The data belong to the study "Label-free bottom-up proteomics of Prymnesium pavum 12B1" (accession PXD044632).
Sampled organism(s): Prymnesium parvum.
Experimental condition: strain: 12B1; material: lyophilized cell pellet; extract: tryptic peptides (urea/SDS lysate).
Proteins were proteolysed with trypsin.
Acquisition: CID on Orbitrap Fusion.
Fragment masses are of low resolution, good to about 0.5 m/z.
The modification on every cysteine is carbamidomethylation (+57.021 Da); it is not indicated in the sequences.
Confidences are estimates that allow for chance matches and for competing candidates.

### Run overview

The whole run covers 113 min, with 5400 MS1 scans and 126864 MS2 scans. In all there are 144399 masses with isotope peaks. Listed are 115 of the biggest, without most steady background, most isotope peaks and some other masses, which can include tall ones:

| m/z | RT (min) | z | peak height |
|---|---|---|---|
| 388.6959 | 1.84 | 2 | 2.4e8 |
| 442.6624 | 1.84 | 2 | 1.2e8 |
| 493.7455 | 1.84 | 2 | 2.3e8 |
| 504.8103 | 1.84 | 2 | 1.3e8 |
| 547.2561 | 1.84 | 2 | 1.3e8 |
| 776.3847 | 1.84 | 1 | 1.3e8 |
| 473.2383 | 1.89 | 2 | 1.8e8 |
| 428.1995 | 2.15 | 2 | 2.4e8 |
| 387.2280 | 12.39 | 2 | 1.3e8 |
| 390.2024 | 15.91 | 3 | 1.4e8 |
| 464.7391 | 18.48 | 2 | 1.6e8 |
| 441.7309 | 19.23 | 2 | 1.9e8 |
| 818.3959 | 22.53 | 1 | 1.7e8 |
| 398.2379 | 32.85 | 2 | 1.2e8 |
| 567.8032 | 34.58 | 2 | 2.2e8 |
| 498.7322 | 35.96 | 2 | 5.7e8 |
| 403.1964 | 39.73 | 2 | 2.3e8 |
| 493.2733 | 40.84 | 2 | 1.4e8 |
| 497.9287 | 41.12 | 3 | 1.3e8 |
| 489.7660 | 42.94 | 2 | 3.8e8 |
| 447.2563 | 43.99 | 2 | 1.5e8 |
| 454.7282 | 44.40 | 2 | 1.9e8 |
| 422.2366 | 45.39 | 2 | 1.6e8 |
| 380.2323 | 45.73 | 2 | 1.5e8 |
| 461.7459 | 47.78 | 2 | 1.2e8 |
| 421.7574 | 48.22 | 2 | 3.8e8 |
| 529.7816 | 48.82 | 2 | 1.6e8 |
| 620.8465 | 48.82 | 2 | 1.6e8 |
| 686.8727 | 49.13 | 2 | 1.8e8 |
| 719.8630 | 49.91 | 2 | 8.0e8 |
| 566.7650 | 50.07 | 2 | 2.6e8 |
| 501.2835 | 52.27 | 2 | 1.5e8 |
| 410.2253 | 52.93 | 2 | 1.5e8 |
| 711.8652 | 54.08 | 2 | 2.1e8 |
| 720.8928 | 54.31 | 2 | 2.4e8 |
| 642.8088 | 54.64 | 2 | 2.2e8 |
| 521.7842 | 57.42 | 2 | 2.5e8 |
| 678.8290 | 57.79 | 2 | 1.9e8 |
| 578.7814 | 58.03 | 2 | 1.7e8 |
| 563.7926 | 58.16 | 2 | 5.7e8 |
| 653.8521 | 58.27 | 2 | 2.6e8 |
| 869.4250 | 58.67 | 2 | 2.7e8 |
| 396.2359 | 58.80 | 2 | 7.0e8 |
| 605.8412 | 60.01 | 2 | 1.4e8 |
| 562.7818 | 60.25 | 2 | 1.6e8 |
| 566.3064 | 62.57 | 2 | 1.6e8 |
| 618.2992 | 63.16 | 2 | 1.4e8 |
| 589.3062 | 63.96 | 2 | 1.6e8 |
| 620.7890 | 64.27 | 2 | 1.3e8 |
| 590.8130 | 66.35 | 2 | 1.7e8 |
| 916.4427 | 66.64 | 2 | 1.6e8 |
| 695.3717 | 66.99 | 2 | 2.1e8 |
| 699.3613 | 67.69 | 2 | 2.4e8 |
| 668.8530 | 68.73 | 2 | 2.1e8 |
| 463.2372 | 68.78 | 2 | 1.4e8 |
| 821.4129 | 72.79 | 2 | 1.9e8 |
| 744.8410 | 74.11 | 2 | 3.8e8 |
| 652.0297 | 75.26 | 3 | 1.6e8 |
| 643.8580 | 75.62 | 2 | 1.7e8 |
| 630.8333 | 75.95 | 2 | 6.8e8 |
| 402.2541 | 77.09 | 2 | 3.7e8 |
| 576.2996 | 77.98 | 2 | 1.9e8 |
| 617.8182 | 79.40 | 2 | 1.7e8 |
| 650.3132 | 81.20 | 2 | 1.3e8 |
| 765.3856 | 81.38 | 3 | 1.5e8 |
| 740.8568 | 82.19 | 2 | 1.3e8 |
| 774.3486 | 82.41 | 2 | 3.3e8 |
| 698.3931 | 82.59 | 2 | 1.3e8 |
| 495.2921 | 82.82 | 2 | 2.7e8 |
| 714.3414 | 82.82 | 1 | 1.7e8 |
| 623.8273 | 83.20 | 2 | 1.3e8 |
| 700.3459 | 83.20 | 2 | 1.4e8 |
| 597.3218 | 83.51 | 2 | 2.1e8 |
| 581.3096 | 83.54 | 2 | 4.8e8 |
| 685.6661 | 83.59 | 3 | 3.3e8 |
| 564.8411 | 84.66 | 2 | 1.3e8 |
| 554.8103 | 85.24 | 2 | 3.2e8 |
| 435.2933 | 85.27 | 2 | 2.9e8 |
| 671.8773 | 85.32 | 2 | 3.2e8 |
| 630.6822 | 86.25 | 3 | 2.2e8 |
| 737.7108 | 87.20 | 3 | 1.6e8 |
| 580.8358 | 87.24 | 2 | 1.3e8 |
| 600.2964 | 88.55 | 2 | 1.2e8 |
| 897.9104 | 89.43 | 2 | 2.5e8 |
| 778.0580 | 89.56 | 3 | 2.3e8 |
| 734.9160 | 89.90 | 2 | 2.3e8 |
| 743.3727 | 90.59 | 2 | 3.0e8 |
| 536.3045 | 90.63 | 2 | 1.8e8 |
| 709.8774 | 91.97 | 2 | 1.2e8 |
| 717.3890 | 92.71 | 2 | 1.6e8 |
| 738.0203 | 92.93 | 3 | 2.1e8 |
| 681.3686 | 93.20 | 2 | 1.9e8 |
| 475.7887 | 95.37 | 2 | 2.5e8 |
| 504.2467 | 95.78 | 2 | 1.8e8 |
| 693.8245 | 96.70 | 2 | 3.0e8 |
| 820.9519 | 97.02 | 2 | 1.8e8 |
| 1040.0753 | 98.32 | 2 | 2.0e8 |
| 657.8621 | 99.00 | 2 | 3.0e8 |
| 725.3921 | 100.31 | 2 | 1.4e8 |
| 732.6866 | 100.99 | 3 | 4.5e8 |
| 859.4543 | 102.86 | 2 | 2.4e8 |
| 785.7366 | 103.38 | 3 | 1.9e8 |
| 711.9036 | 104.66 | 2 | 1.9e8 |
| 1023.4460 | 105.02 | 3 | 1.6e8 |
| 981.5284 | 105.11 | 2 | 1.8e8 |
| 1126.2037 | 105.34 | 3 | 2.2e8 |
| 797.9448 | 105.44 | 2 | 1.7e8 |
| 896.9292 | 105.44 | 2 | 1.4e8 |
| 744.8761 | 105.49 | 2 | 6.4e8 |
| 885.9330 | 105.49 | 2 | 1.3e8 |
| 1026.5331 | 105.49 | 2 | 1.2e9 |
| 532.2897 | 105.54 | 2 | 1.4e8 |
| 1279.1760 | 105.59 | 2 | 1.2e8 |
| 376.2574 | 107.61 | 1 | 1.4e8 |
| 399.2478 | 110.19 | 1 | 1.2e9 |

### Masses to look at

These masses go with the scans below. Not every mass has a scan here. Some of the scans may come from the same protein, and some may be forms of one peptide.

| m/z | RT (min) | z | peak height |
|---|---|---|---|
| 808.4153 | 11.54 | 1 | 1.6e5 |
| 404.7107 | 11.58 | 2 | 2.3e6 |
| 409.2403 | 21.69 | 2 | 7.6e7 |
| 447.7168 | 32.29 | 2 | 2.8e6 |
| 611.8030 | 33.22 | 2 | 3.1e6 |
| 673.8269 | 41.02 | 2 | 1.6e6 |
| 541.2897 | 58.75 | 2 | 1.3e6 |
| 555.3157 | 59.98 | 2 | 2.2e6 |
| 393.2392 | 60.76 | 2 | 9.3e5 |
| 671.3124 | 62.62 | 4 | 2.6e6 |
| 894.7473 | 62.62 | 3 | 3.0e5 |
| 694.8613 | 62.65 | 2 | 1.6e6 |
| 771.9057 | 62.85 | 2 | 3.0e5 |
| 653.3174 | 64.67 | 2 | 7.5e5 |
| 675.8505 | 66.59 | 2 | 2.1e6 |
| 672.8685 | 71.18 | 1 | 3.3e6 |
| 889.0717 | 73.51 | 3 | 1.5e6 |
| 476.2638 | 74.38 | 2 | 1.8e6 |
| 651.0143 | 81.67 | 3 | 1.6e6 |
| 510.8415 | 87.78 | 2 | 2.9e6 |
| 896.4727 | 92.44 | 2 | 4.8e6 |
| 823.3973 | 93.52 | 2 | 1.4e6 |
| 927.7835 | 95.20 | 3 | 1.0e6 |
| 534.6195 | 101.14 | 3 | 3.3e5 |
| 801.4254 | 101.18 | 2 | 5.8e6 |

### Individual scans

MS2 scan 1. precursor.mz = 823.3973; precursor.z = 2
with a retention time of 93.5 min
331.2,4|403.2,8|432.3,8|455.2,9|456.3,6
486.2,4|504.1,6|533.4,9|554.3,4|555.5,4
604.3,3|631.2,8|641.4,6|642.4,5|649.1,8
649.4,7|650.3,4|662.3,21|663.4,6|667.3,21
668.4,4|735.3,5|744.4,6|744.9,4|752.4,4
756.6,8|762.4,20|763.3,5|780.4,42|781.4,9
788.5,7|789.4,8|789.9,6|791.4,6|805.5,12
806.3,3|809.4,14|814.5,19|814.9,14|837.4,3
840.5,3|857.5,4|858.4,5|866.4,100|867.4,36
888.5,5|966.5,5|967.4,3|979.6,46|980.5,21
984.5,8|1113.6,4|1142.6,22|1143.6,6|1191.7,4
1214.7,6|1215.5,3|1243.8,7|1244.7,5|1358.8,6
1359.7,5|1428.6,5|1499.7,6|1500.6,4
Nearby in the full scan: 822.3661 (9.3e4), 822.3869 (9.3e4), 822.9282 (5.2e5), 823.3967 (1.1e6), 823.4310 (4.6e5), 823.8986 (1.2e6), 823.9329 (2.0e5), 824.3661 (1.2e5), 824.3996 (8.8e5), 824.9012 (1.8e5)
Ions assigned:
y3+ 331.2
b4+ 403.2
y4+ 432.3
b5-H2O+ 486.2
b5+ 504.1
y5+ 533.4
b6-H2O+ 649.4
b6-H2O+ M+1 650.3
y6+ 662.3
y6+ M+1 663.4
b6+ 667.3
b6+ M+1 668.4
y13++ 744.4
a7+ 752.4
b7-H2O+ 762.4
b7-H2O+ M+1 763.3
b7+ 780.4
b7+ M+1 781.4
y7-H2O+ 791.4
y7+ 809.4
parent-H2O++ 814.5
b8+ 837.4
y8+ 866.4
y8+ M+1 867.4
b9-H2O+ 966.5
b9-H2O+ M+1 967.4
y9+ 979.6
y9+ M+1 980.5
b9+ 984.5
b10+ 1113.6
y10+ 1142.6
y10+ M+1 1143.6
b11+ 1214.7
b11+ M+1 1215.5
y11+ 1243.8
y11+ M+1 1244.7
y12+ 1358.8
y12+ M+1 1359.7
b13+ 1428.6
b14+ 1499.7
b14+ M+1 1500.6
Best hit: SAEDTYLGFETTLAK
Match confidence: 99%
Protein: DUF4200 domain-containing protein (AB1Y20_016760, A0AB34I8U0)

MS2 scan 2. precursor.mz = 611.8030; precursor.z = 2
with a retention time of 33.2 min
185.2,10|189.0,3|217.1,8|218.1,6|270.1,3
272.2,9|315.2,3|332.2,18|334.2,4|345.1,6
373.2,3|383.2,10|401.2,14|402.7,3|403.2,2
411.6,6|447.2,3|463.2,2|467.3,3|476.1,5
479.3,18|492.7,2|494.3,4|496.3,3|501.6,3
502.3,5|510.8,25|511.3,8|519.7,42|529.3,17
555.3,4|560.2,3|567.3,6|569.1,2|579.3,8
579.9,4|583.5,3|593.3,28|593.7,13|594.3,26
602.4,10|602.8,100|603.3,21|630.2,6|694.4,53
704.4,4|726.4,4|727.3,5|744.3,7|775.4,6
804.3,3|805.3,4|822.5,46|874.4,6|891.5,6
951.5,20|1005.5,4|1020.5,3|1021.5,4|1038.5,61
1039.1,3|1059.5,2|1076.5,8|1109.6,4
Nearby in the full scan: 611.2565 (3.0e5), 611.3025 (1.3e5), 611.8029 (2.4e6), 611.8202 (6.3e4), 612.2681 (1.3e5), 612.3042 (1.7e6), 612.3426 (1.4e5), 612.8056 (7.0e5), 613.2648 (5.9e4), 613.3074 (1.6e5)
Ions assigned:
b2+ 185.2
y2+ 218.1
b3+ 272.2
y3-NH3+ 315.2
y3+ 332.2
a4+ 373.2
b4-H2O+ 383.2
b4+ 401.2
y4+ 479.3
y9-H2O++ 510.8
b5-H2O+ 511.3
y9++ 519.7
b5+ 529.3
y10++ 555.3
y5+ 593.3
parent-H2O++ 602.8
b6+ 630.2
y6+ 694.4
b7-H2O+ 726.4
b7-NH3+ 727.3
b7+ 744.3
y7-H2O+ 804.3
y7+ 822.5
b8-NH3+ 874.4
b8+ 891.5
y8+ 951.5
b9+ 1005.5
y9-H2O+ 1020.5
y9-NH3+ 1021.5
y9+ 1038.5
b10-NH3+ 1059.5
b10+ 1076.5
y10+ 1109.6
Best hit: LASEQTNFNAK
Match confidence: 99%
Protein: DUF4200 domain-containing protein (AB1Y20_016760, A0AB34I8U0)

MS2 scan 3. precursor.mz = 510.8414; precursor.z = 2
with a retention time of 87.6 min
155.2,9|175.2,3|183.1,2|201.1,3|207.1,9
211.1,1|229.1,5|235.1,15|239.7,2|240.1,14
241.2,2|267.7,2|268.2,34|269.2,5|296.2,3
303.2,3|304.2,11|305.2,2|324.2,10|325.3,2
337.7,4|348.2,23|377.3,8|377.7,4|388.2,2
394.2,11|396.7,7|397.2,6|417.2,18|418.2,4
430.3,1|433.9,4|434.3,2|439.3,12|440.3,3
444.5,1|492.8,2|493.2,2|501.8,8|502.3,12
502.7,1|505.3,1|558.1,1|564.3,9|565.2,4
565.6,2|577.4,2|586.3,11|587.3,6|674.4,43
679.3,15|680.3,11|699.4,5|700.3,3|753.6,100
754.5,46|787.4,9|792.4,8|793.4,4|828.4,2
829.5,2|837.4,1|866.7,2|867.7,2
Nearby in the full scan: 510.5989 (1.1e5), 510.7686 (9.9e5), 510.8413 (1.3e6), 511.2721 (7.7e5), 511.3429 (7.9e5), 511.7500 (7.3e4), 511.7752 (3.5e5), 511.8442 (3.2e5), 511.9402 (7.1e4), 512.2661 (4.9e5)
Ions assigned:
b2+ 155.2
y2-NH3+ 229.1
a3+ 240.1
b3+ 268.2
y7++ 377.3
y8++ 433.9
parent-H2O++ 501.8
b6+ 577.4
y7+ 753.6
y7+ M+1 754.5
y8+ 866.7
Best hit: GPIPVLVVVK
Match confidence: 85%
Protein: DNA/RNA-binding protein Alba-like domain-containing protein (AB1Y20_000557, A0AB34KAF1)

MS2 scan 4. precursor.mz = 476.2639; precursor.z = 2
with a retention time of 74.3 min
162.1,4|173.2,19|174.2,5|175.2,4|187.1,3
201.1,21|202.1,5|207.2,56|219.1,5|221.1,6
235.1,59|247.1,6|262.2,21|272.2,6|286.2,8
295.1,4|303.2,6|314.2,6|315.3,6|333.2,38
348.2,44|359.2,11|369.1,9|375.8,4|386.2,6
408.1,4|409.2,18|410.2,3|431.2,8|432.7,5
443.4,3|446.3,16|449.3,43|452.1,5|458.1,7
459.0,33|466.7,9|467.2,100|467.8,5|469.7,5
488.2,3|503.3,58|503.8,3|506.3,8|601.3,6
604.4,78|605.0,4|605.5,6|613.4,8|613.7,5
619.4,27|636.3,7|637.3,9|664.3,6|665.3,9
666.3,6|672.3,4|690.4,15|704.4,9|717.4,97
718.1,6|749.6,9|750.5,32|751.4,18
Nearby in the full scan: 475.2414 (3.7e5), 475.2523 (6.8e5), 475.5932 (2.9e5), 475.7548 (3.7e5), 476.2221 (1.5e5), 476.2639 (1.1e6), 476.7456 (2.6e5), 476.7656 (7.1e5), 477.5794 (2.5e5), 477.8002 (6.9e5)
Ions assigned:
y1+ 175.2
a2+ 207.2
b2+ 235.1
y2+ 262.2
y3+ 333.2
b3+ 348.2
y7++ 359.2
b4-H2O+ 431.2
y4+ 446.3
b4+ 449.3
parent-H2O++ 467.2
b5-H2O+ 488.2
y5+ 503.3
b5+ 506.3
b6-H2O+ 601.3
y6+ 604.4
b6+ 619.4
b7-H2O+ 672.3
b7+ 690.4
y7+ 717.4
Best hit: SFLTGIASR
Match confidence: 99%
Protein: SURP motif domain-containing protein (AB1Y20_019295, A0AB34JRE1)

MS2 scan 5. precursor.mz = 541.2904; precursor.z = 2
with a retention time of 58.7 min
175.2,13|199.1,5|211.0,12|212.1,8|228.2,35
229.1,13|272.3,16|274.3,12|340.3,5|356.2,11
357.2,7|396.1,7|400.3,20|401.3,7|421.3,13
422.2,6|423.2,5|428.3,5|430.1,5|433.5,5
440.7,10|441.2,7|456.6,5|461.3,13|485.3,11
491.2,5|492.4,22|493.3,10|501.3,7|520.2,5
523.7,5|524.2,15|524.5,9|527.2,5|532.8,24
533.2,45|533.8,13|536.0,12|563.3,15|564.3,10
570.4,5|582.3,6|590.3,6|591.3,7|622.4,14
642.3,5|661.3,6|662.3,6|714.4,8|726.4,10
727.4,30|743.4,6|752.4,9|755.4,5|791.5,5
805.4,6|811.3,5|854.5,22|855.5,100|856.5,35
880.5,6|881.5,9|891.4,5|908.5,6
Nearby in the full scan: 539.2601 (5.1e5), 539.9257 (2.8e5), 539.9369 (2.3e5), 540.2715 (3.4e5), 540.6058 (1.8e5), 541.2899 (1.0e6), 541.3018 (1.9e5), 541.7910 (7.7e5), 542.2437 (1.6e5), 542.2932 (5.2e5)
Ions assigned:
y1+ 175.2
b2-NH3+ 211.0
b2+ 228.2
y2+ 274.3
b3+ 356.2
y3+ 421.3
a4+ 491.2
y4+ 492.4
y4+ M+1 493.3
b4-H2O+ 501.3
parent-NH3++ 533.2
y5+ 563.3
b5+ 590.3
b6+ 661.3
y6+ 726.4
b7-NH3+ 791.5
y7+ 854.5
Best hit: VQQYAAFVR
Match confidence: 99%
Protein: SURP motif domain-containing protein (AB1Y20_019295, A0AB34JRE1)

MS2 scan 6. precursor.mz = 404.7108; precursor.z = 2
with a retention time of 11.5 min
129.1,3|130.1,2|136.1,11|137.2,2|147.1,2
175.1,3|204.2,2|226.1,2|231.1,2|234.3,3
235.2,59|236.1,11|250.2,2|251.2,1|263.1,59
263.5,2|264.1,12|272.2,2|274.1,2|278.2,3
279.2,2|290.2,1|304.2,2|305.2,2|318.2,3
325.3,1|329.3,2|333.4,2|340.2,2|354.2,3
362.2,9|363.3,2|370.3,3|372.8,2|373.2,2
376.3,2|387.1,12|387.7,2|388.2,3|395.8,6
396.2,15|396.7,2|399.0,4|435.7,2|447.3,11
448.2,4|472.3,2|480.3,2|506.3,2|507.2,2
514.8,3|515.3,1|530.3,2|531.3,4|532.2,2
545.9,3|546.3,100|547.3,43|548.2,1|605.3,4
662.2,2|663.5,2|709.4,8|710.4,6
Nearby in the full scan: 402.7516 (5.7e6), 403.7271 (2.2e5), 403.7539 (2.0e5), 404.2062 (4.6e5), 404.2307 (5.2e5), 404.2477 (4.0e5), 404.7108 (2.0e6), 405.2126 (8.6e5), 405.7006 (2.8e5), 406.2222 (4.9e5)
Ions assigned:
y1-H2O+ 129.1
immonium Y 136.1
y1+ 147.1
a2+ 235.2
b2+ 263.1
y3+ 318.2
b3+ 362.2
b3+ M+1 363.3
parent-H2O++ 395.8
y4+ 447.3
y4+ M+1 448.2
y5+ 546.3
y5+ M+1 547.3
b5+ 605.3
y6+ 709.4
Best hit: VYVENGK
Match confidence: 99%
Protein: Uncharacterized protein (AB1Y20_003823, A0AB34J6A3)

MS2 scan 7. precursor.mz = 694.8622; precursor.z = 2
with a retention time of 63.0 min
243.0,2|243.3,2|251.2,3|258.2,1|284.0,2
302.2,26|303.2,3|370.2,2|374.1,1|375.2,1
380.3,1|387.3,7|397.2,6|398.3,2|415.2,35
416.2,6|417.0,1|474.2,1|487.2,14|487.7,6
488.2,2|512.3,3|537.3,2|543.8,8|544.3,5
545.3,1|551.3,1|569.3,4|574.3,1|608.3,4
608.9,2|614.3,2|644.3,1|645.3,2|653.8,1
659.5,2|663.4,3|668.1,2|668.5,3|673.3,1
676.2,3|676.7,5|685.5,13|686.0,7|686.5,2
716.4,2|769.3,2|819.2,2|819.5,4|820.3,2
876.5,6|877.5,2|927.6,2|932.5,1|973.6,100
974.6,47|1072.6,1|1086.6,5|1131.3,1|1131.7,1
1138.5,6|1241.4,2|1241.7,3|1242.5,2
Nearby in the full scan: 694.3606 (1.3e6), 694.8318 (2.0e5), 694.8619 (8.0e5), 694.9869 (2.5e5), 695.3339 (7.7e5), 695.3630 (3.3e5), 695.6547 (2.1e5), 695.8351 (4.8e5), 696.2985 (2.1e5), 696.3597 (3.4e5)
Ions assigned:
b3+ 302.2
a4+ 387.3
b4-H2O+ 397.2
b4+ 415.2
b4+ M+1 416.2
y10++ 487.2
b5+ 512.3
y4+ 537.3
y11++ 543.8
b6+ 569.3
parent-H2O++ 685.5
y8+ 819.5
y9+ 876.5
y9+ M+1 877.5
y10+ 973.6
y10+ M+1 974.6
y11+ 1086.6
b13+ 1241.7
Best hit: TAELPGPGGAYQVK isolated at M+1
Match confidence: 99%
Protein: DUF4200 domain-containing protein (AB1Y20_016760, A0AB34I8U0)

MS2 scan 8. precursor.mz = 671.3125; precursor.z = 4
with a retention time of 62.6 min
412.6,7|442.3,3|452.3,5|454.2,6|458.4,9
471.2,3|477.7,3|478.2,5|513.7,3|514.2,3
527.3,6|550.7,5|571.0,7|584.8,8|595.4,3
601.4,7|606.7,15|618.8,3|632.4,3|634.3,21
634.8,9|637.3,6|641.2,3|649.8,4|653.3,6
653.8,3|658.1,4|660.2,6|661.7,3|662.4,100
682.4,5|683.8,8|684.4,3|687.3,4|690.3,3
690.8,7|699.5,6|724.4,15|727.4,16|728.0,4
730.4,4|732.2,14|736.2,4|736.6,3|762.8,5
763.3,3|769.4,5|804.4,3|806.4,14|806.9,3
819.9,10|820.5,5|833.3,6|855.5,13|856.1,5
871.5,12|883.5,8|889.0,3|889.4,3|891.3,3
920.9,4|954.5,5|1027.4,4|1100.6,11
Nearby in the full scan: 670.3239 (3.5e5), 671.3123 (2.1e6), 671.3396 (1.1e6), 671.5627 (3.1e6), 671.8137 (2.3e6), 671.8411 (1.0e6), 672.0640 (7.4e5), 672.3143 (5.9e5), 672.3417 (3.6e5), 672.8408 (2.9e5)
Ions assigned:
y4+ 458.4
y5+ 595.4
y12++ 634.3
y6+ 682.4
y13++ 683.8
b7-H2O+ 687.3
y14++ 727.4
y21+++ 732.2
y7+ 769.4
b16-H2O++ 806.4
y16++ 819.9
y17++ 855.5
y8+ 883.5
y9+ 954.5
Best hit: QGSSETDHMANASVVDVANSSHPTLK
Match confidence: 99%
Protein: DNA/RNA-binding protein Alba-like domain-containing protein (AB1Y20_000557, A0AB34KAF1)

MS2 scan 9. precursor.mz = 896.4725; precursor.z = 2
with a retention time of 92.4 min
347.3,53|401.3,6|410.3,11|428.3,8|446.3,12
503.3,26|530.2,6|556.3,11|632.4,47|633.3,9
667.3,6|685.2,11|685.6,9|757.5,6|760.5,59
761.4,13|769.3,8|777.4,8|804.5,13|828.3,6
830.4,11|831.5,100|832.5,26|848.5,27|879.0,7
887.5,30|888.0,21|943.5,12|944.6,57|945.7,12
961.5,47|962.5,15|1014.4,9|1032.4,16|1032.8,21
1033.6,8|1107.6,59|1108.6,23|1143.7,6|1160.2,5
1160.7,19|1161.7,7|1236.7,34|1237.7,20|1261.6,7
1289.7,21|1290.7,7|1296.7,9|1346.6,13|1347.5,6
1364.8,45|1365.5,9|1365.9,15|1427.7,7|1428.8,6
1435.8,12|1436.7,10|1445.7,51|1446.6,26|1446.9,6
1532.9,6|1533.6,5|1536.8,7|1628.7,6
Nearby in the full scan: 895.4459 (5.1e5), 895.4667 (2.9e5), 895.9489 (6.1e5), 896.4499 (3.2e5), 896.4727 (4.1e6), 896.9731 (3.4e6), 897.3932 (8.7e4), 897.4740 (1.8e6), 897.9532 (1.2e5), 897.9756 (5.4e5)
Ions assigned:
y3+ 347.3
b5-H2O+ 410.3
y4+ 446.3
y5+ 503.3
b6+ 556.3
y6+ 632.4
y6+ M+1 633.3
b7-H2O+ 667.3
b7+ 685.6
y7+ 760.5
y7+ M+1 761.4
y15++ 804.5
b8-H2O+ 830.4
y8+ 831.5
y8+ M+1 832.5
b8+ 848.5
parent-H2O++ 887.5
b9-H2O+ 943.5
y9+ 944.6
y9+ M+1 945.7
b9+ 961.5
b9+ M+1 962.5
y10+ 1107.6
y10+ M+1 1108.6
b11-NH3+ 1143.7
b11+ 1160.7
b11+ M+1 1161.7
y11+ 1236.7
y11+ M+1 1237.7
a12+ 1261.6
b12+ 1289.7
b12+ M+1 1290.7
b13+ 1346.6
b13+ M+1 1347.5
y12+ 1364.8
b14-H2O+ 1427.7
y13+ 1435.8
y13+ M+1 1436.7
b14+ 1445.7
b14+ M+1 1446.6
b15+ 1532.9
y14+ 1536.8
b16-NH3+ 1628.7
Best hit: AIATAQEYLAQEGVSLK
Match confidence: 99%
Protein: DNA/RNA-binding protein Alba-like domain-containing protein (AB1Y20_000557, A0AB34KAF1)

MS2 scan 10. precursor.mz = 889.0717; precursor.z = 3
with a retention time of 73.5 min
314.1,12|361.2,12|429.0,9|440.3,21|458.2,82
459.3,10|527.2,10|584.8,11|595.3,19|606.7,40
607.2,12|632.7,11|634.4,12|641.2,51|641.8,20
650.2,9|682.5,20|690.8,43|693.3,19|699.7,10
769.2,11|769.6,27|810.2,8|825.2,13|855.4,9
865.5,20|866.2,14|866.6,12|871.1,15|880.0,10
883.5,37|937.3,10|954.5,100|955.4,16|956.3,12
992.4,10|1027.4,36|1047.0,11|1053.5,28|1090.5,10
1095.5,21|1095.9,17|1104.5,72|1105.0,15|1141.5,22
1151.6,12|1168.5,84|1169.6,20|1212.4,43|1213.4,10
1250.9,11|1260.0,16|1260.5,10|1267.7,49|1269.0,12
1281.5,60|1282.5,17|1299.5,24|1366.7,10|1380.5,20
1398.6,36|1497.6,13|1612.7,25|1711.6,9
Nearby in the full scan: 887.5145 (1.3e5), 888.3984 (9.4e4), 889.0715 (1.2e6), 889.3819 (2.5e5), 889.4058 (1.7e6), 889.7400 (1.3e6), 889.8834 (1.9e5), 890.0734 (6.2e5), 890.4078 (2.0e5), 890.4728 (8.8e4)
Compared with scan 8, the neutral mass is about 17.03 Da lighter. The peaks in common include that scan's y4+, y5+, y6+, y8+, y9+, y12++ and y17++.
Ions assigned:
y3+ 361.2
y4-H2O+ 440.3
y4+ 458.2
y4+ M+1 459.3
y10++ 527.2
y11++ 584.8
y5+ 595.3
b12++ 606.7
y12++ 634.4
b13-H2O++ 641.2
b13++ 650.2
y6+ 682.5
b14-H2O++ 690.8
b14++ 699.7
b8+ 825.2
y17++ 855.4
y8-H2O+ 865.5
y8+ 883.5
y9+ 954.5
y9+ M+1 955.4
b20++ 992.4
b10+ 1027.4
y20++ 1047.0
y10+ 1053.5
b22-H2O++ 1095.5
b22++ 1104.5
b11+ 1141.5
y11-NH3+ 1151.6
y11+ 1168.5
y11+ M+1 1169.6
b12+ 1212.4
b12+ M+1 1213.4
b25++ 1260.0
y12+ 1267.7
b13-H2O+ 1281.5
b13-H2O+ M+1 1282.5
b13+ 1299.5
y13+ 1366.7
b14+ 1398.6
b15+ 1497.6
b16+ 1612.7
b17+ 1711.6
Best hit: (-17.03)-QGSSETDHMANASVVDVANSSHPTLK
Match confidence: 99%
Protein: DNA/RNA-binding protein Alba-like domain-containing protein (AB1Y20_000557, A0AB34KAF1)

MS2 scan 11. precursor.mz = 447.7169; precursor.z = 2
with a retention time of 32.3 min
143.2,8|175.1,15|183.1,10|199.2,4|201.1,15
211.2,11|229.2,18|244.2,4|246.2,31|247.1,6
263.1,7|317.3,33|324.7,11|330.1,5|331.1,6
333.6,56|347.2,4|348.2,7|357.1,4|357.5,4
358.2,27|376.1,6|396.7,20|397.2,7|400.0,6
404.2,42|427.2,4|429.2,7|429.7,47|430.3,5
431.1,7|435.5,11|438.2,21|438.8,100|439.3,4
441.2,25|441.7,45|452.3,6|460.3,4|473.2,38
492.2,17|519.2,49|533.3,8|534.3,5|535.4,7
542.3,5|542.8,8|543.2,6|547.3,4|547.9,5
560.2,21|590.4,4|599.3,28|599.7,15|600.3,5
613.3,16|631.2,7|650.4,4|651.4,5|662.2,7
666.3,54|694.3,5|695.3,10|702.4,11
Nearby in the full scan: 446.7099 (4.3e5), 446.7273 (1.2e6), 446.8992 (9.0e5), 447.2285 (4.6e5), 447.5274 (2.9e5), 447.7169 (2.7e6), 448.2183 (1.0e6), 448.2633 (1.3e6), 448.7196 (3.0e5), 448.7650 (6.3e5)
Ions assigned:
y1+ 175.1
a2+ 201.1
b2-H2O+ 211.2
b2+ or y2-NH3+ 229.2
y2+ 246.2
y3+ 317.3
y6-H2O++ 324.7
y6++ 333.6
a3+ 348.2
b3-H2O+ 358.2
b3+ 376.1
y4+ 404.2
parent-H2O++ 438.8
b4-H2O+ 473.2
y5+ 519.2
b5-H2O+ 560.2
b6-H2O+ 631.2
y6+ 666.3
b7-H2O+ 702.4
Best hit: EVFDSAAR
Match confidence: 95%
Protein: Uncharacterized protein (AB1Y20_003823, A0AB34J6A3)

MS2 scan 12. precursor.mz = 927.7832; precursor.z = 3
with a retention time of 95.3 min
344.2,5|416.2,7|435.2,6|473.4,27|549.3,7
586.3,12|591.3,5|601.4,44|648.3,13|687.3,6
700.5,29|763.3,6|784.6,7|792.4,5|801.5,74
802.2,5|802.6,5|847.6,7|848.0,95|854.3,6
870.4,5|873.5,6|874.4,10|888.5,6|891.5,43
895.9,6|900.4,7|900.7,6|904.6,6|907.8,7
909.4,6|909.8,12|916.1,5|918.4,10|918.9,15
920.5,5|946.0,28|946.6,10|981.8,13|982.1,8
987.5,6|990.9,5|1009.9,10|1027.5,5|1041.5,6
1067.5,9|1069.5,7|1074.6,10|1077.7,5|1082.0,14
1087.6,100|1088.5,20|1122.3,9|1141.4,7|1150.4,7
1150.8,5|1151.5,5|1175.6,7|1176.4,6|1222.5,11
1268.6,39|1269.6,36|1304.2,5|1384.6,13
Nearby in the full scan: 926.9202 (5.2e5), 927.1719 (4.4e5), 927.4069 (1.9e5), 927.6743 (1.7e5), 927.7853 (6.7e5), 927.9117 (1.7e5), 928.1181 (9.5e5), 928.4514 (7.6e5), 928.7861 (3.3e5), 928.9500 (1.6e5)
Ions assigned:
y4+ 416.2
y5+ 473.4
b5+ 549.3
y6+ 601.4
b6+ 648.3
y7+ 700.5
b7+ 763.3
y8-NH3+ 784.6
y8+ 801.5
y16++ 848.0
b8-H2O+ 873.5
b8-NH3+ 874.4
y17-H2O++ 888.5
b8+ 891.5
y18++ 946.0
b18-H2O++ 982.1
y10+ 987.5
b18++ 990.9
y19++ 1009.9
b19++ 1041.5
y20++ 1067.5
b10-H2O+ 1069.5
y11+ 1074.6
b20-H2O++ 1082.0
b10+ 1087.6
b10+ M+1 1088.5
y12+ 1175.6
b25++ 1304.2
Best hit: VSAQYVDQPVPDCFTSSVTVQGGALR
Match confidence: 99%
Protein: Uncharacterized protein (AB1Y20_003823, A0AB34J6A3)

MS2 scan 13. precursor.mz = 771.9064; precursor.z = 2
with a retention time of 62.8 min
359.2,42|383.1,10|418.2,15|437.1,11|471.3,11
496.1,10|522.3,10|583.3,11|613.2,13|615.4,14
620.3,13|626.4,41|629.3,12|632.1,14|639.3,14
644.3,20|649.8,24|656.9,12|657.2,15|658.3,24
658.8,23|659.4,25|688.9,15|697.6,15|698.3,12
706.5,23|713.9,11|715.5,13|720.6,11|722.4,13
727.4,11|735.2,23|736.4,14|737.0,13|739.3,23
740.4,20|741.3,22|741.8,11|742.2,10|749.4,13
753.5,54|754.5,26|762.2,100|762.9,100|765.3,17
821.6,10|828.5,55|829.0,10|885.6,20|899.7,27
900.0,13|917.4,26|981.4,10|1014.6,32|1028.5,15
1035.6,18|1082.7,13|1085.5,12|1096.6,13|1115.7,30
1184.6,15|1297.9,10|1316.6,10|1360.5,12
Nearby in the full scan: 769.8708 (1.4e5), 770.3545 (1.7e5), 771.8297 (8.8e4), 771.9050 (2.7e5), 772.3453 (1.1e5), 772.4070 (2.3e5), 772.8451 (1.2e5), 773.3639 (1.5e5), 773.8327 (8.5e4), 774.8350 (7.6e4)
Ions assigned:
y3+ 359.2
y12++ 615.4
y6+ 626.4
b6+ 644.3
y13++ 658.8
b7-NH3+ 698.3
y14++ or b7+ 715.5
y7+ 741.3
parent-H2O++ 762.9
y8+ 828.5
y9+ 899.7
b9+ 917.4
y10+ 1014.6
b11+ 1085.5
b12+ 1184.6
y13+ 1316.6
Best hit: IISNTDASDPAVLAR
Match confidence: 99%
Protein: Uncharacterized protein (AB1Y20_015902, A0AB34JZV5)

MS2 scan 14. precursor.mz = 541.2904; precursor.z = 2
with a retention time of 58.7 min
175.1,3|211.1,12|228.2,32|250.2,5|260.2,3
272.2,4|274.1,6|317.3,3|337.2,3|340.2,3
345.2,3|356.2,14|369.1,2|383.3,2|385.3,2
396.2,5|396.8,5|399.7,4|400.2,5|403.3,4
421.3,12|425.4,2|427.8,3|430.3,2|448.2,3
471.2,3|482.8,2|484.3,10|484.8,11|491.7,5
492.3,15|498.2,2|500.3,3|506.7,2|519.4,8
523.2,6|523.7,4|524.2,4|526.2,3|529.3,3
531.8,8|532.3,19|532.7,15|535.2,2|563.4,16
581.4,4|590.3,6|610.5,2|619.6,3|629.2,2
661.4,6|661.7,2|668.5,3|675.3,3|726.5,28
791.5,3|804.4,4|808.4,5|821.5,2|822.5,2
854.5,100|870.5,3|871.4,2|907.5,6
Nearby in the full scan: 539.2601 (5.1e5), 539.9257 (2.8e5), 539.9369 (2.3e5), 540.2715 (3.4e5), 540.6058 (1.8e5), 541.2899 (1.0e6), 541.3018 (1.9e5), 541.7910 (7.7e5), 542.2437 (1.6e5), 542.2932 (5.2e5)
Same precursor as scan 5 and at about the same time. The peaks in common include that scan's b6+, y1+, y2+, y3+, y4+, y5+, y6+ and y7+.
Ions assigned:
y1+ 175.1
b2-NH3+ 211.1
b2+ 228.2
y2+ 274.1
b3+ 356.2
y3-H2O+ 403.3
y3+ 421.3
y4+ 492.3
b4+ 519.4
parent-H2O++ 532.3
y5+ 563.4
b5+ 590.3
b6+ 661.4
y6+ 726.5
b7+ 808.4
y7+ 854.5
b8+ 907.5
Best hit: VQQYAAFVR
Match confidence: 99%
Protein: SURP motif domain-containing protein (AB1Y20_019295, A0AB34JRE1)

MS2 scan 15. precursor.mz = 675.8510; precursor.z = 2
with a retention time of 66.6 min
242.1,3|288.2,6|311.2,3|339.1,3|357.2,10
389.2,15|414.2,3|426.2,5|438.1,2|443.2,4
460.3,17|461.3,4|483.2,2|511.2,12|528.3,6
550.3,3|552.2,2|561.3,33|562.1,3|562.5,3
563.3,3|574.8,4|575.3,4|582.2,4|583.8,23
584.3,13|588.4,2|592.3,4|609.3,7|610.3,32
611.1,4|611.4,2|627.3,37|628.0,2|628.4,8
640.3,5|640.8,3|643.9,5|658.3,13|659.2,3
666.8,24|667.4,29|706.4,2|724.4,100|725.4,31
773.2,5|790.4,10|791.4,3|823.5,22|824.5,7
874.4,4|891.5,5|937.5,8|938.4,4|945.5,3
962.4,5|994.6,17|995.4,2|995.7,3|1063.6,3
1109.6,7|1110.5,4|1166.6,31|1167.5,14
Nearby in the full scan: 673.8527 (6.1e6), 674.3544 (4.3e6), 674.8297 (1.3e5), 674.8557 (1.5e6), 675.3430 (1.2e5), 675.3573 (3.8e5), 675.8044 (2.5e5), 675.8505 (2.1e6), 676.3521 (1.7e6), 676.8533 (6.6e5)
Ions assigned:
b3+ 242.1
y2+ 288.2
b4-H2O+ 339.1
b4+ 357.2
y3+ 389.2
b5+ 414.2
y4+ 460.3
y4+ M+1 461.3
b6-NH3+ 511.2
b6+ 528.3
y5+ 561.3
y5+ M+1 562.1
y11++ 583.8
b7-H2O+ 609.3
b7-NH3+ 610.3
b7+ 627.3
parent-H2O++ 666.8
y6-H2O+ 706.4
y6+ 724.4
y6+ M+1 725.4
b8+ 790.4
b8+ M+1 791.4
y7+ 823.5
y7+ M+1 824.5
b9-NH3+ 874.4
b9+ 891.5
y8+ 937.5
y8+ M+1 938.4
b10-NH3+ 945.5
b10+ 962.4
y9+ 994.6
y9+ M+1 995.4
b11+ 1063.6
y10+ 1109.6
y10+ M+1 1110.5
y11+ 1166.6
y11+ M+1 1167.5
Best hit: AIGDGNVYTATIR
Match confidence: 99%
Protein: NAD(P)-binding domain-containing protein (AB1Y20_016548, A0AB34IA52)

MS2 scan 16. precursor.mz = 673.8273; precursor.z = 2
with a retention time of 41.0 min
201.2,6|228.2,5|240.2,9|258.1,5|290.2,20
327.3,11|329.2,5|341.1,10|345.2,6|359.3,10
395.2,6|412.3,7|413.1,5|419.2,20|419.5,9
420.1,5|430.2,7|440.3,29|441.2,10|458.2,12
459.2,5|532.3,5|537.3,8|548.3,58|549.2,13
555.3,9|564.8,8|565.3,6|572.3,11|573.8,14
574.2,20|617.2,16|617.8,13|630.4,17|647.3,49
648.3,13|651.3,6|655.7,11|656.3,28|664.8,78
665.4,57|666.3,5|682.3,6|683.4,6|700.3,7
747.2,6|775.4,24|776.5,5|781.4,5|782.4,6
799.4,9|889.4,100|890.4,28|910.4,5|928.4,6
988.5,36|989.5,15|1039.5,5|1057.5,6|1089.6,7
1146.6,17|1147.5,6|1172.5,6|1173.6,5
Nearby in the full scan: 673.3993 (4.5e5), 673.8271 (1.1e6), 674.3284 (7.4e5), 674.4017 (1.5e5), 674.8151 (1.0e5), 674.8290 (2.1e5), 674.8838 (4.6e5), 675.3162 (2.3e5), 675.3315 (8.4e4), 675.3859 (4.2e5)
Ions assigned:
b2+ 201.2
b3-H2O+ 240.2
b3+ 258.1
y2+ 290.2
b4-H2O+ 341.1
b4+ 359.3
y3+ 419.2
a5+ 430.2
b5-H2O+ 440.3
b5-H2O+ M+1 441.2
b5+ 458.2
b5+ M+1 459.2
y4+ 548.3
y4+ M+1 549.2
b6-NH3+ 555.3
y10-H2O++ 564.8
b6+ 572.3
y10++ 573.8
y11++ 617.2
y5-NH3+ 630.4
y5+ 647.3
y5+ M+1 648.3
parent-H2O++ 664.8
b7-H2O+ 682.3
b7+ 700.3
y6+ 775.4
y6+ M+1 776.5
b8-H2O+ 781.4
b8-NH3+ 782.4
b8+ 799.4
y7+ 889.4
y7+ M+1 890.4
b9-H2O+ 910.4
b9+ 928.4
y8+ 988.5
y8+ M+1 989.5
b10-H2O+ 1039.5
b10+ 1057.5
y9+ 1089.6
y10+ 1146.6
y10+ M+1 1147.5
b11+ 1172.5
b11+ M+1 1173.6
Best hit: LSGTVNQVEEDR
Match confidence: 99%
Protein: NAD(P)-binding domain-containing protein (AB1Y20_016548, A0AB34IA52)

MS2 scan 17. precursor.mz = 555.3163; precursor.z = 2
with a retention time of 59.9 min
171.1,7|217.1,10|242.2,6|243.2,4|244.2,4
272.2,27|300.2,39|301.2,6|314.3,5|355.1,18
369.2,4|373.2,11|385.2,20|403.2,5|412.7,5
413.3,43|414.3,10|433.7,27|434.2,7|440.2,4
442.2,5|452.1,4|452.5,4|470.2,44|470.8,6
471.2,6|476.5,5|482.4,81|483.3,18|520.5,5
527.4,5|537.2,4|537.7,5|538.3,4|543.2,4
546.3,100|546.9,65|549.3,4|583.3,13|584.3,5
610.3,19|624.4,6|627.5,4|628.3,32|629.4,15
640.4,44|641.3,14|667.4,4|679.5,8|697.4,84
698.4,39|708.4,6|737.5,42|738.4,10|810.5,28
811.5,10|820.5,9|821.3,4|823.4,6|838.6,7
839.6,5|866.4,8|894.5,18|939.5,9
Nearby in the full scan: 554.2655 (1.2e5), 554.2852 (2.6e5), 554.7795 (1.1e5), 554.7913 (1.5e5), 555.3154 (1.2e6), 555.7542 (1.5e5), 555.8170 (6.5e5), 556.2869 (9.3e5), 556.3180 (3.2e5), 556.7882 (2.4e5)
Ions assigned:
b2+ 171.1
y2+ or a3+ 272.2
b3+ 300.2
y3+ 385.2
b4+ 413.3
b4+ M+1 414.3
b5+ 470.2
y4+ 482.4
y4+ M+1 483.3
parent-H2O++ 546.3
y5+ 583.3
y5+ M+1 584.3
b7-H2O+ 610.3
b7+ 628.3
b7+ M+1 629.4
y6+ 640.4
y6+ M+1 641.3
y7-H2O+ 679.5
y7+ 697.4
y7+ M+1 698.4
y8+ 810.5
y8+ M+1 811.5
b9-H2O+ 820.5
b9-H2O+ M+1 821.3
b9+ 838.6
b9+ M+1 839.6
y9+ 939.5
Best hit: VAELGGTPLPR
Match confidence: 99%
Protein: SURP motif domain-containing protein (AB1Y20_019295, A0AB34JRE1)

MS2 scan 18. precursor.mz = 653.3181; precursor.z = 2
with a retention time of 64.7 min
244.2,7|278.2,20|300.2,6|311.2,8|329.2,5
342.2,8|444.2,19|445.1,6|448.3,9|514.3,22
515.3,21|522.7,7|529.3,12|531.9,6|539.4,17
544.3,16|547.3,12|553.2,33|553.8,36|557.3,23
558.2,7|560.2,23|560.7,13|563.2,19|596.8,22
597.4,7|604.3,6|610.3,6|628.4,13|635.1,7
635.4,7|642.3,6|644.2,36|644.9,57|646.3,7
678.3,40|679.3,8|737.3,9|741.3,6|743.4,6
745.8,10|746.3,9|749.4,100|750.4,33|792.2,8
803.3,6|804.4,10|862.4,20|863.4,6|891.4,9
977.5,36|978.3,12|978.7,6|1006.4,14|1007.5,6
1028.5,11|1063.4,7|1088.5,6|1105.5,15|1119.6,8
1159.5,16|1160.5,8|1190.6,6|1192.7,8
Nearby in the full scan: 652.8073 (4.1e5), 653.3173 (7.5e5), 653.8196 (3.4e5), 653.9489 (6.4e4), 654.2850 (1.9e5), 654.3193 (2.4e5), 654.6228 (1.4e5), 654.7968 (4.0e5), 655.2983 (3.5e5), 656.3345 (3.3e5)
Ions assigned:
y2+ 278.2
b3-H2O+ 311.2
b3+ 329.2
b4+ 444.2
b4+ M+1 445.1
y4+ 448.3
a5+ 529.3
b5-H2O+ 539.4
y10-H2O++ 544.3
y10++ 553.2
b5+ 557.3
b5+ M+1 558.2
y5+ 563.2
y11++ 596.8
b6-H2O+ 610.3
b6+ 628.4
parent-H2O++ 644.2
y6+ 678.3
y6+ M+1 679.3
b7+ 743.4
y7+ 749.4
y7+ M+1 750.4
y8+ 862.4
y8+ M+1 863.4
y9+ 977.5
y9+ M+1 978.3
b10+ 1028.5
y10-NH3+ 1088.5
y10+ 1105.5
b11+ 1159.5
b11+ M+1 1160.5
y11+ 1192.7
Best hit: ISQDLADDAVMK
Match confidence: 99%
Protein: NAD(P)-binding domain-containing protein (AB1Y20_016548, A0AB34IA52)

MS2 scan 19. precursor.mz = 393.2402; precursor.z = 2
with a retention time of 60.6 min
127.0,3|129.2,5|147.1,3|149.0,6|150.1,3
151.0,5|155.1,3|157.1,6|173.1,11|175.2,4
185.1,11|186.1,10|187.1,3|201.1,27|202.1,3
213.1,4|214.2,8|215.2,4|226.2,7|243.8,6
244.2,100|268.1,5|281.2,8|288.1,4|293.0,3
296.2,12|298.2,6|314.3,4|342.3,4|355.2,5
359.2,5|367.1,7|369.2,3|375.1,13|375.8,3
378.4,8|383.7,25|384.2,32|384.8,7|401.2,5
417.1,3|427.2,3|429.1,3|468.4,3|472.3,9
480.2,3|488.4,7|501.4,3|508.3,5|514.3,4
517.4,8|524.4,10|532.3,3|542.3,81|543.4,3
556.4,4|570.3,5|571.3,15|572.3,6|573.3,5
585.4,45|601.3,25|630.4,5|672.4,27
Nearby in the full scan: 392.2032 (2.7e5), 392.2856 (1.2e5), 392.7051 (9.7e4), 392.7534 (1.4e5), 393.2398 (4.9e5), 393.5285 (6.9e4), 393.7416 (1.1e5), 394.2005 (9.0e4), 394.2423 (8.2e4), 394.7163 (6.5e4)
Ions assigned:
y1+ 147.1
a2+ 173.1
b2+ 201.1
y2+ 244.2
b3-H2O+ 296.2
b3+ 314.3
y3+ 359.2
parent-H2O++ 384.2
b4+ 427.2
y4+ 472.3
b5-H2O+ 524.4
b5+ 542.3
b5+ M+1 543.4
y5+ 585.4
y6+ 672.4
Best hit: ISLLDPK
Match confidence: 80%
Other candidates: LSLLDPK, probability 15%
Leucine and isoleucine cannot be told apart here.
Protein: SURP motif domain-containing protein (AB1Y20_019295, A0AB34JRE1)

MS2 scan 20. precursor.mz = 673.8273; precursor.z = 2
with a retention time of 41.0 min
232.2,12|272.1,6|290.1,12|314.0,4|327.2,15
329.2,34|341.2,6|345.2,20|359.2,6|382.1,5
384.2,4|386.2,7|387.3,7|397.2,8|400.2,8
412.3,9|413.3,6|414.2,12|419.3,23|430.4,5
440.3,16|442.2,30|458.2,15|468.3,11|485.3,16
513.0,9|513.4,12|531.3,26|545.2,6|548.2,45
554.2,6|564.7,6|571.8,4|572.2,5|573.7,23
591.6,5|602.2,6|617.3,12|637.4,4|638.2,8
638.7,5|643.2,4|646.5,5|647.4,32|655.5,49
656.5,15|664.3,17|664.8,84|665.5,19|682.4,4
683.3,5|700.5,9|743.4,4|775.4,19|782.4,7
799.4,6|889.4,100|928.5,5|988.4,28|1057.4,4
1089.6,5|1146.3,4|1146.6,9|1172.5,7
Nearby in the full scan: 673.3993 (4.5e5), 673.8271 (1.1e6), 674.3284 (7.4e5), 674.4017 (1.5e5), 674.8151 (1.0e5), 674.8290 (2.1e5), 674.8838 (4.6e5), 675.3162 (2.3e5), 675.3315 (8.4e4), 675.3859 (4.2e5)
The same precursor as scan 16 and at about the same time. Recurring here: that scan's y5+, y6+, y7+, y8+, y9+, y10+, y10++ and y11++.
Ions assigned:
y2-H2O+ 272.1
y2+ 290.1
b4-H2O+ 341.2
b4+ 359.2
y3+ 419.3
a5+ 430.4
b5-H2O+ 440.3
b5+ 458.2
y9++ 545.2
y4+ 548.2
b6-H2O+ 554.2
b6+ 572.2
y10++ 573.7
y11++ 617.3
y5+ 647.4
parent-H2O++ 664.8
b7-H2O+ 682.4
b7-NH3+ 683.3
b7+ 700.5
y6+ 775.4
b8-NH3+ 782.4
b8+ 799.4
y7+ 889.4
b9+ 928.5
y8+ 988.4
b10+ 1057.4
y9+ 1089.6
y10+ 1146.6
b11+ 1172.5
Best hit: LSGTVNQVEEDR
Match confidence: 99%
Protein: NAD(P)-binding domain-containing protein (AB1Y20_016548, A0AB34IA52)

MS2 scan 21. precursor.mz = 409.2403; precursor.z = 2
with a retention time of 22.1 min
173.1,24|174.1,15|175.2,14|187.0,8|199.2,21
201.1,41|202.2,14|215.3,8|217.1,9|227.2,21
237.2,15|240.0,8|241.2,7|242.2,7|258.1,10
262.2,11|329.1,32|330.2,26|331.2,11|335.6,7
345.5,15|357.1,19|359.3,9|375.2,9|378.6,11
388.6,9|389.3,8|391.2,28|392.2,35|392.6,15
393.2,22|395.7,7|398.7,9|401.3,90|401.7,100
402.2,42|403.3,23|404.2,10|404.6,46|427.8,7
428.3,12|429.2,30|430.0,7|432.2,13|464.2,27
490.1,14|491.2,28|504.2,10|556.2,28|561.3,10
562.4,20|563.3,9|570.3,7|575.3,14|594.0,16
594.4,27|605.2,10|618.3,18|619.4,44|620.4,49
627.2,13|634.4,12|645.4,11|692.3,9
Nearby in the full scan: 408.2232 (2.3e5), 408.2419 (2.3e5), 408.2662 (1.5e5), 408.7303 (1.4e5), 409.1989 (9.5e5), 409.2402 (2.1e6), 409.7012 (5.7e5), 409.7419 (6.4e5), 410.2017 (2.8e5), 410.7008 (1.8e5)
Ions assigned: nothing assigned
Best hit: no peptide assigned

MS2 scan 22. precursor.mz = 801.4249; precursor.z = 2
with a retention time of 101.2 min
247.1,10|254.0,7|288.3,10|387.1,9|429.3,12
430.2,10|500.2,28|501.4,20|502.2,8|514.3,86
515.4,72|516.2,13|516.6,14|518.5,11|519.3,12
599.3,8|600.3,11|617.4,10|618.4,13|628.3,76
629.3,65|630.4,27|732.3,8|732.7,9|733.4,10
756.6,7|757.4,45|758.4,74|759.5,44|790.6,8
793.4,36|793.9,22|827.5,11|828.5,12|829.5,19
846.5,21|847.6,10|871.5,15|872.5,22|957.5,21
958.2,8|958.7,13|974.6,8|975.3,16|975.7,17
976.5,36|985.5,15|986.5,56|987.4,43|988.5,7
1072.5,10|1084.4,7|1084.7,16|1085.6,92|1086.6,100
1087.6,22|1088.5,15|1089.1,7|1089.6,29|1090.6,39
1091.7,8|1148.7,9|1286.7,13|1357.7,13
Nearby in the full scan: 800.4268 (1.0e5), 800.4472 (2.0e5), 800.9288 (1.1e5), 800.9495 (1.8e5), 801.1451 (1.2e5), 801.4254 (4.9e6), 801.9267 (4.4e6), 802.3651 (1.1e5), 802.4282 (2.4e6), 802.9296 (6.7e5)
Ions assigned:
b2+ 247.1
y2+ 288.3
b4-H2O+ 387.1
b5-H2O+ 500.2
y4+ 514.3
b5+ 518.5
b6+ 617.4
y5+ 628.3
b7+ 732.7
y6+ 757.4
parent-NH3++ 793.4
b8-H2O+ 827.5
b9+ 974.6
y8+ 985.5
y9+ 1084.7
a12+ 1286.7
Best hit: FVASIVDLENPELR
Match confidence: 99%
Protein: DNA/RNA-binding protein Alba-like domain-containing protein (AB1Y20_000557, A0AB34KAF1)

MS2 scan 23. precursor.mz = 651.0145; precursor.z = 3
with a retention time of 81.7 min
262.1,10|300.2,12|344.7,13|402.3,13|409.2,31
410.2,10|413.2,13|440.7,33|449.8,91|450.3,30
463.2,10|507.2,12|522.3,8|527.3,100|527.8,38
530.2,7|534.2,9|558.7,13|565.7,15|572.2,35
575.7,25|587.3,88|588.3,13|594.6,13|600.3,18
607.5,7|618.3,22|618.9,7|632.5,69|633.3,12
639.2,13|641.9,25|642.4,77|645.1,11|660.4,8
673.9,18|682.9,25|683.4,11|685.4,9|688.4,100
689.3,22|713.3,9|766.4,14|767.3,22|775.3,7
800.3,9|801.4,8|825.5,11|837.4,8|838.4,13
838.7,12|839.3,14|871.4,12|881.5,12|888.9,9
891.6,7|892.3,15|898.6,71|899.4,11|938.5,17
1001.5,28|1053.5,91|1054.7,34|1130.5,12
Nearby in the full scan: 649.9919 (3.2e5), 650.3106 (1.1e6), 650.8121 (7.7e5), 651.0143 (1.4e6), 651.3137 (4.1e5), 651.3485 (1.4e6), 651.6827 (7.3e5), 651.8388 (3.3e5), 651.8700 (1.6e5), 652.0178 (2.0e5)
Ions assigned:
y6++ 344.7
y3+ 402.3
b8++ 413.2
y8++ 449.8
y9++ 507.2
b10++ 527.3
y4+ 530.2
b11++ 575.7
y5+ 587.3
y5+ M+1 588.3
y17-H2O+++ 607.5
b12++ 632.5
parent-H2O+++ 645.1
b13-H2O++ 673.9
b13++ 682.9
y6+ 688.4
y6+ M+1 689.3
b15-H2O++ 766.4
b15++ 775.3
y7+ 801.4
b8+ 825.5
b16++ 839.3
y8-NH3+ 881.5
b17++ 888.9
y8+ 898.6
y8+ M+1 899.4
b9+ 938.5
b10+ 1053.5
b10+ M+1 1054.7
Best hit: LPGSVHYALDPLTGQQVR
Match confidence: 99%
Protein: SURP motif domain-containing protein (AB1Y20_019295, A0AB34JRE1)

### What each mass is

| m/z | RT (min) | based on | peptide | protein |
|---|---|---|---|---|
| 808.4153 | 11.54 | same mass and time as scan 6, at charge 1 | VYVENGK | Uncharacterized protein (A0AB34J6A3) |
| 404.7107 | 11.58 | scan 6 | VYVENGK | Uncharacterized protein (A0AB34J6A3) |
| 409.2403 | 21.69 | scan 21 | not assigned | - |
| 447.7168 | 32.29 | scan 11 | EVFDSAAR | Uncharacterized protein (A0AB34J6A3) |
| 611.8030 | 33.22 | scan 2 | LASEQTNFNAK | DUF4200 domain-containing protein (A0AB34I8U0) |
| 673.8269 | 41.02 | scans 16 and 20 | LSGTVNQVEEDR | NAD(P)-binding domain-containing protein (A0AB34IA52) |
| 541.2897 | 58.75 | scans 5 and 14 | VQQYAAFVR | SURP motif domain-containing protein (A0AB34JRE1) |
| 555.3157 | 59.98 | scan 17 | VAELGGTPLPR | SURP motif domain-containing protein (A0AB34JRE1) |
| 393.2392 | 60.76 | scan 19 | ISLLDPK (I or L uncertain) | SURP motif domain-containing protein (A0AB34JRE1) |
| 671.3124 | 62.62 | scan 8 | QGSSETDHMANASVVDVANSSHPTLK | DNA/RNA-binding protein Alba-like domain-containing protein (A0AB34KAF1) |
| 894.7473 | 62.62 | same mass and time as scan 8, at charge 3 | QGSSETDHMANASVVDVANSSHPTLK | DNA/RNA-binding protein Alba-like domain-containing protein (A0AB34KAF1) |
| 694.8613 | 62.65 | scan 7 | TAELPGPGGAYQVK isolated at M+1 | DUF4200 domain-containing protein (A0AB34I8U0) |
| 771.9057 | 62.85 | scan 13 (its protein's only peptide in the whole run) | IISNTDASDPAVLAR | Uncharacterized protein (A0AB34JZV5) (rests on one peptide) |
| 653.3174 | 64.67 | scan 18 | ISQDLADDAVMK | NAD(P)-binding domain-containing protein (A0AB34IA52) |
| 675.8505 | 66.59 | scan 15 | AIGDGNVYTATIR | NAD(P)-binding domain-containing protein (A0AB34IA52) |
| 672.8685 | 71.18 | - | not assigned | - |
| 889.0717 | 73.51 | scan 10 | (-17.03)-QGSSETDHMANASVVDVANSSHPTLK | DNA/RNA-binding protein Alba-like domain-containing protein (A0AB34KAF1) |
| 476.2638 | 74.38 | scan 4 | SFLTGIASR | SURP motif domain-containing protein (A0AB34JRE1) |
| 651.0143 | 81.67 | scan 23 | LPGSVHYALDPLTGQQVR | SURP motif domain-containing protein (A0AB34JRE1) |
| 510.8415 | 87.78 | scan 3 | GPIPVLVVVK | DNA/RNA-binding protein Alba-like domain-containing protein (A0AB34KAF1) |
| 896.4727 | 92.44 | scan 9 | AIATAQEYLAQEGVSLK | DNA/RNA-binding protein Alba-like domain-containing protein (A0AB34KAF1) |
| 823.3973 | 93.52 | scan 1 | SAEDTYLGFETTLAK | DUF4200 domain-containing protein (A0AB34I8U0) |
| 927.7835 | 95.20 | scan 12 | VSAQYVDQPVPDCFTSSVTVQGGALR | Uncharacterized protein (A0AB34J6A3) |
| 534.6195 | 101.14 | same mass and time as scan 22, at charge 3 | FVASIVDLENPELR | DNA/RNA-binding protein Alba-like domain-containing protein (A0AB34KAF1) |
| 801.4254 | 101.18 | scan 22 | FVASIVDLENPELR | DNA/RNA-binding protein Alba-like domain-containing protein (A0AB34KAF1) |

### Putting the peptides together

- Scans 1, 2 and 7: 3 peptides of DUF4200 domain-containing protein (AB1Y20_016760, A0AB34I8U0). These scans cover residues 50-63, 388-398 and 564-578 of its 695 residues.
- Scans 3, 8, 9, 10 and 22: 4 peptides of DNA/RNA-binding protein Alba-like domain-containing protein (AB1Y20_000557, A0AB34KAF1). These scans cover residues 57-82 and 208-248 of its 263 residues.
- Scans 4, 5, 14, 17, 19 and 23: 5 peptides of SURP motif domain-containing protein (AB1Y20_019295, A0AB34JRE1). These scans cover residues 82-92, 155-163, 218-226, 349-366 and 376-382 of its 578 residues.
- Scans 6, 11 and 12: 3 peptides of Uncharacterized protein (AB1Y20_003823, A0AB34J6A3). These scans cover residues 100-106, 139-164 and 302-309 of its 346 residues.
- Scans 15, 16, 18 and 20: 3 peptides of NAD(P)-binding domain-containing protein (AB1Y20_016548, A0AB34IA52). These scans cover residues 69-80, 327-339 and 523-534 of its 587 residues.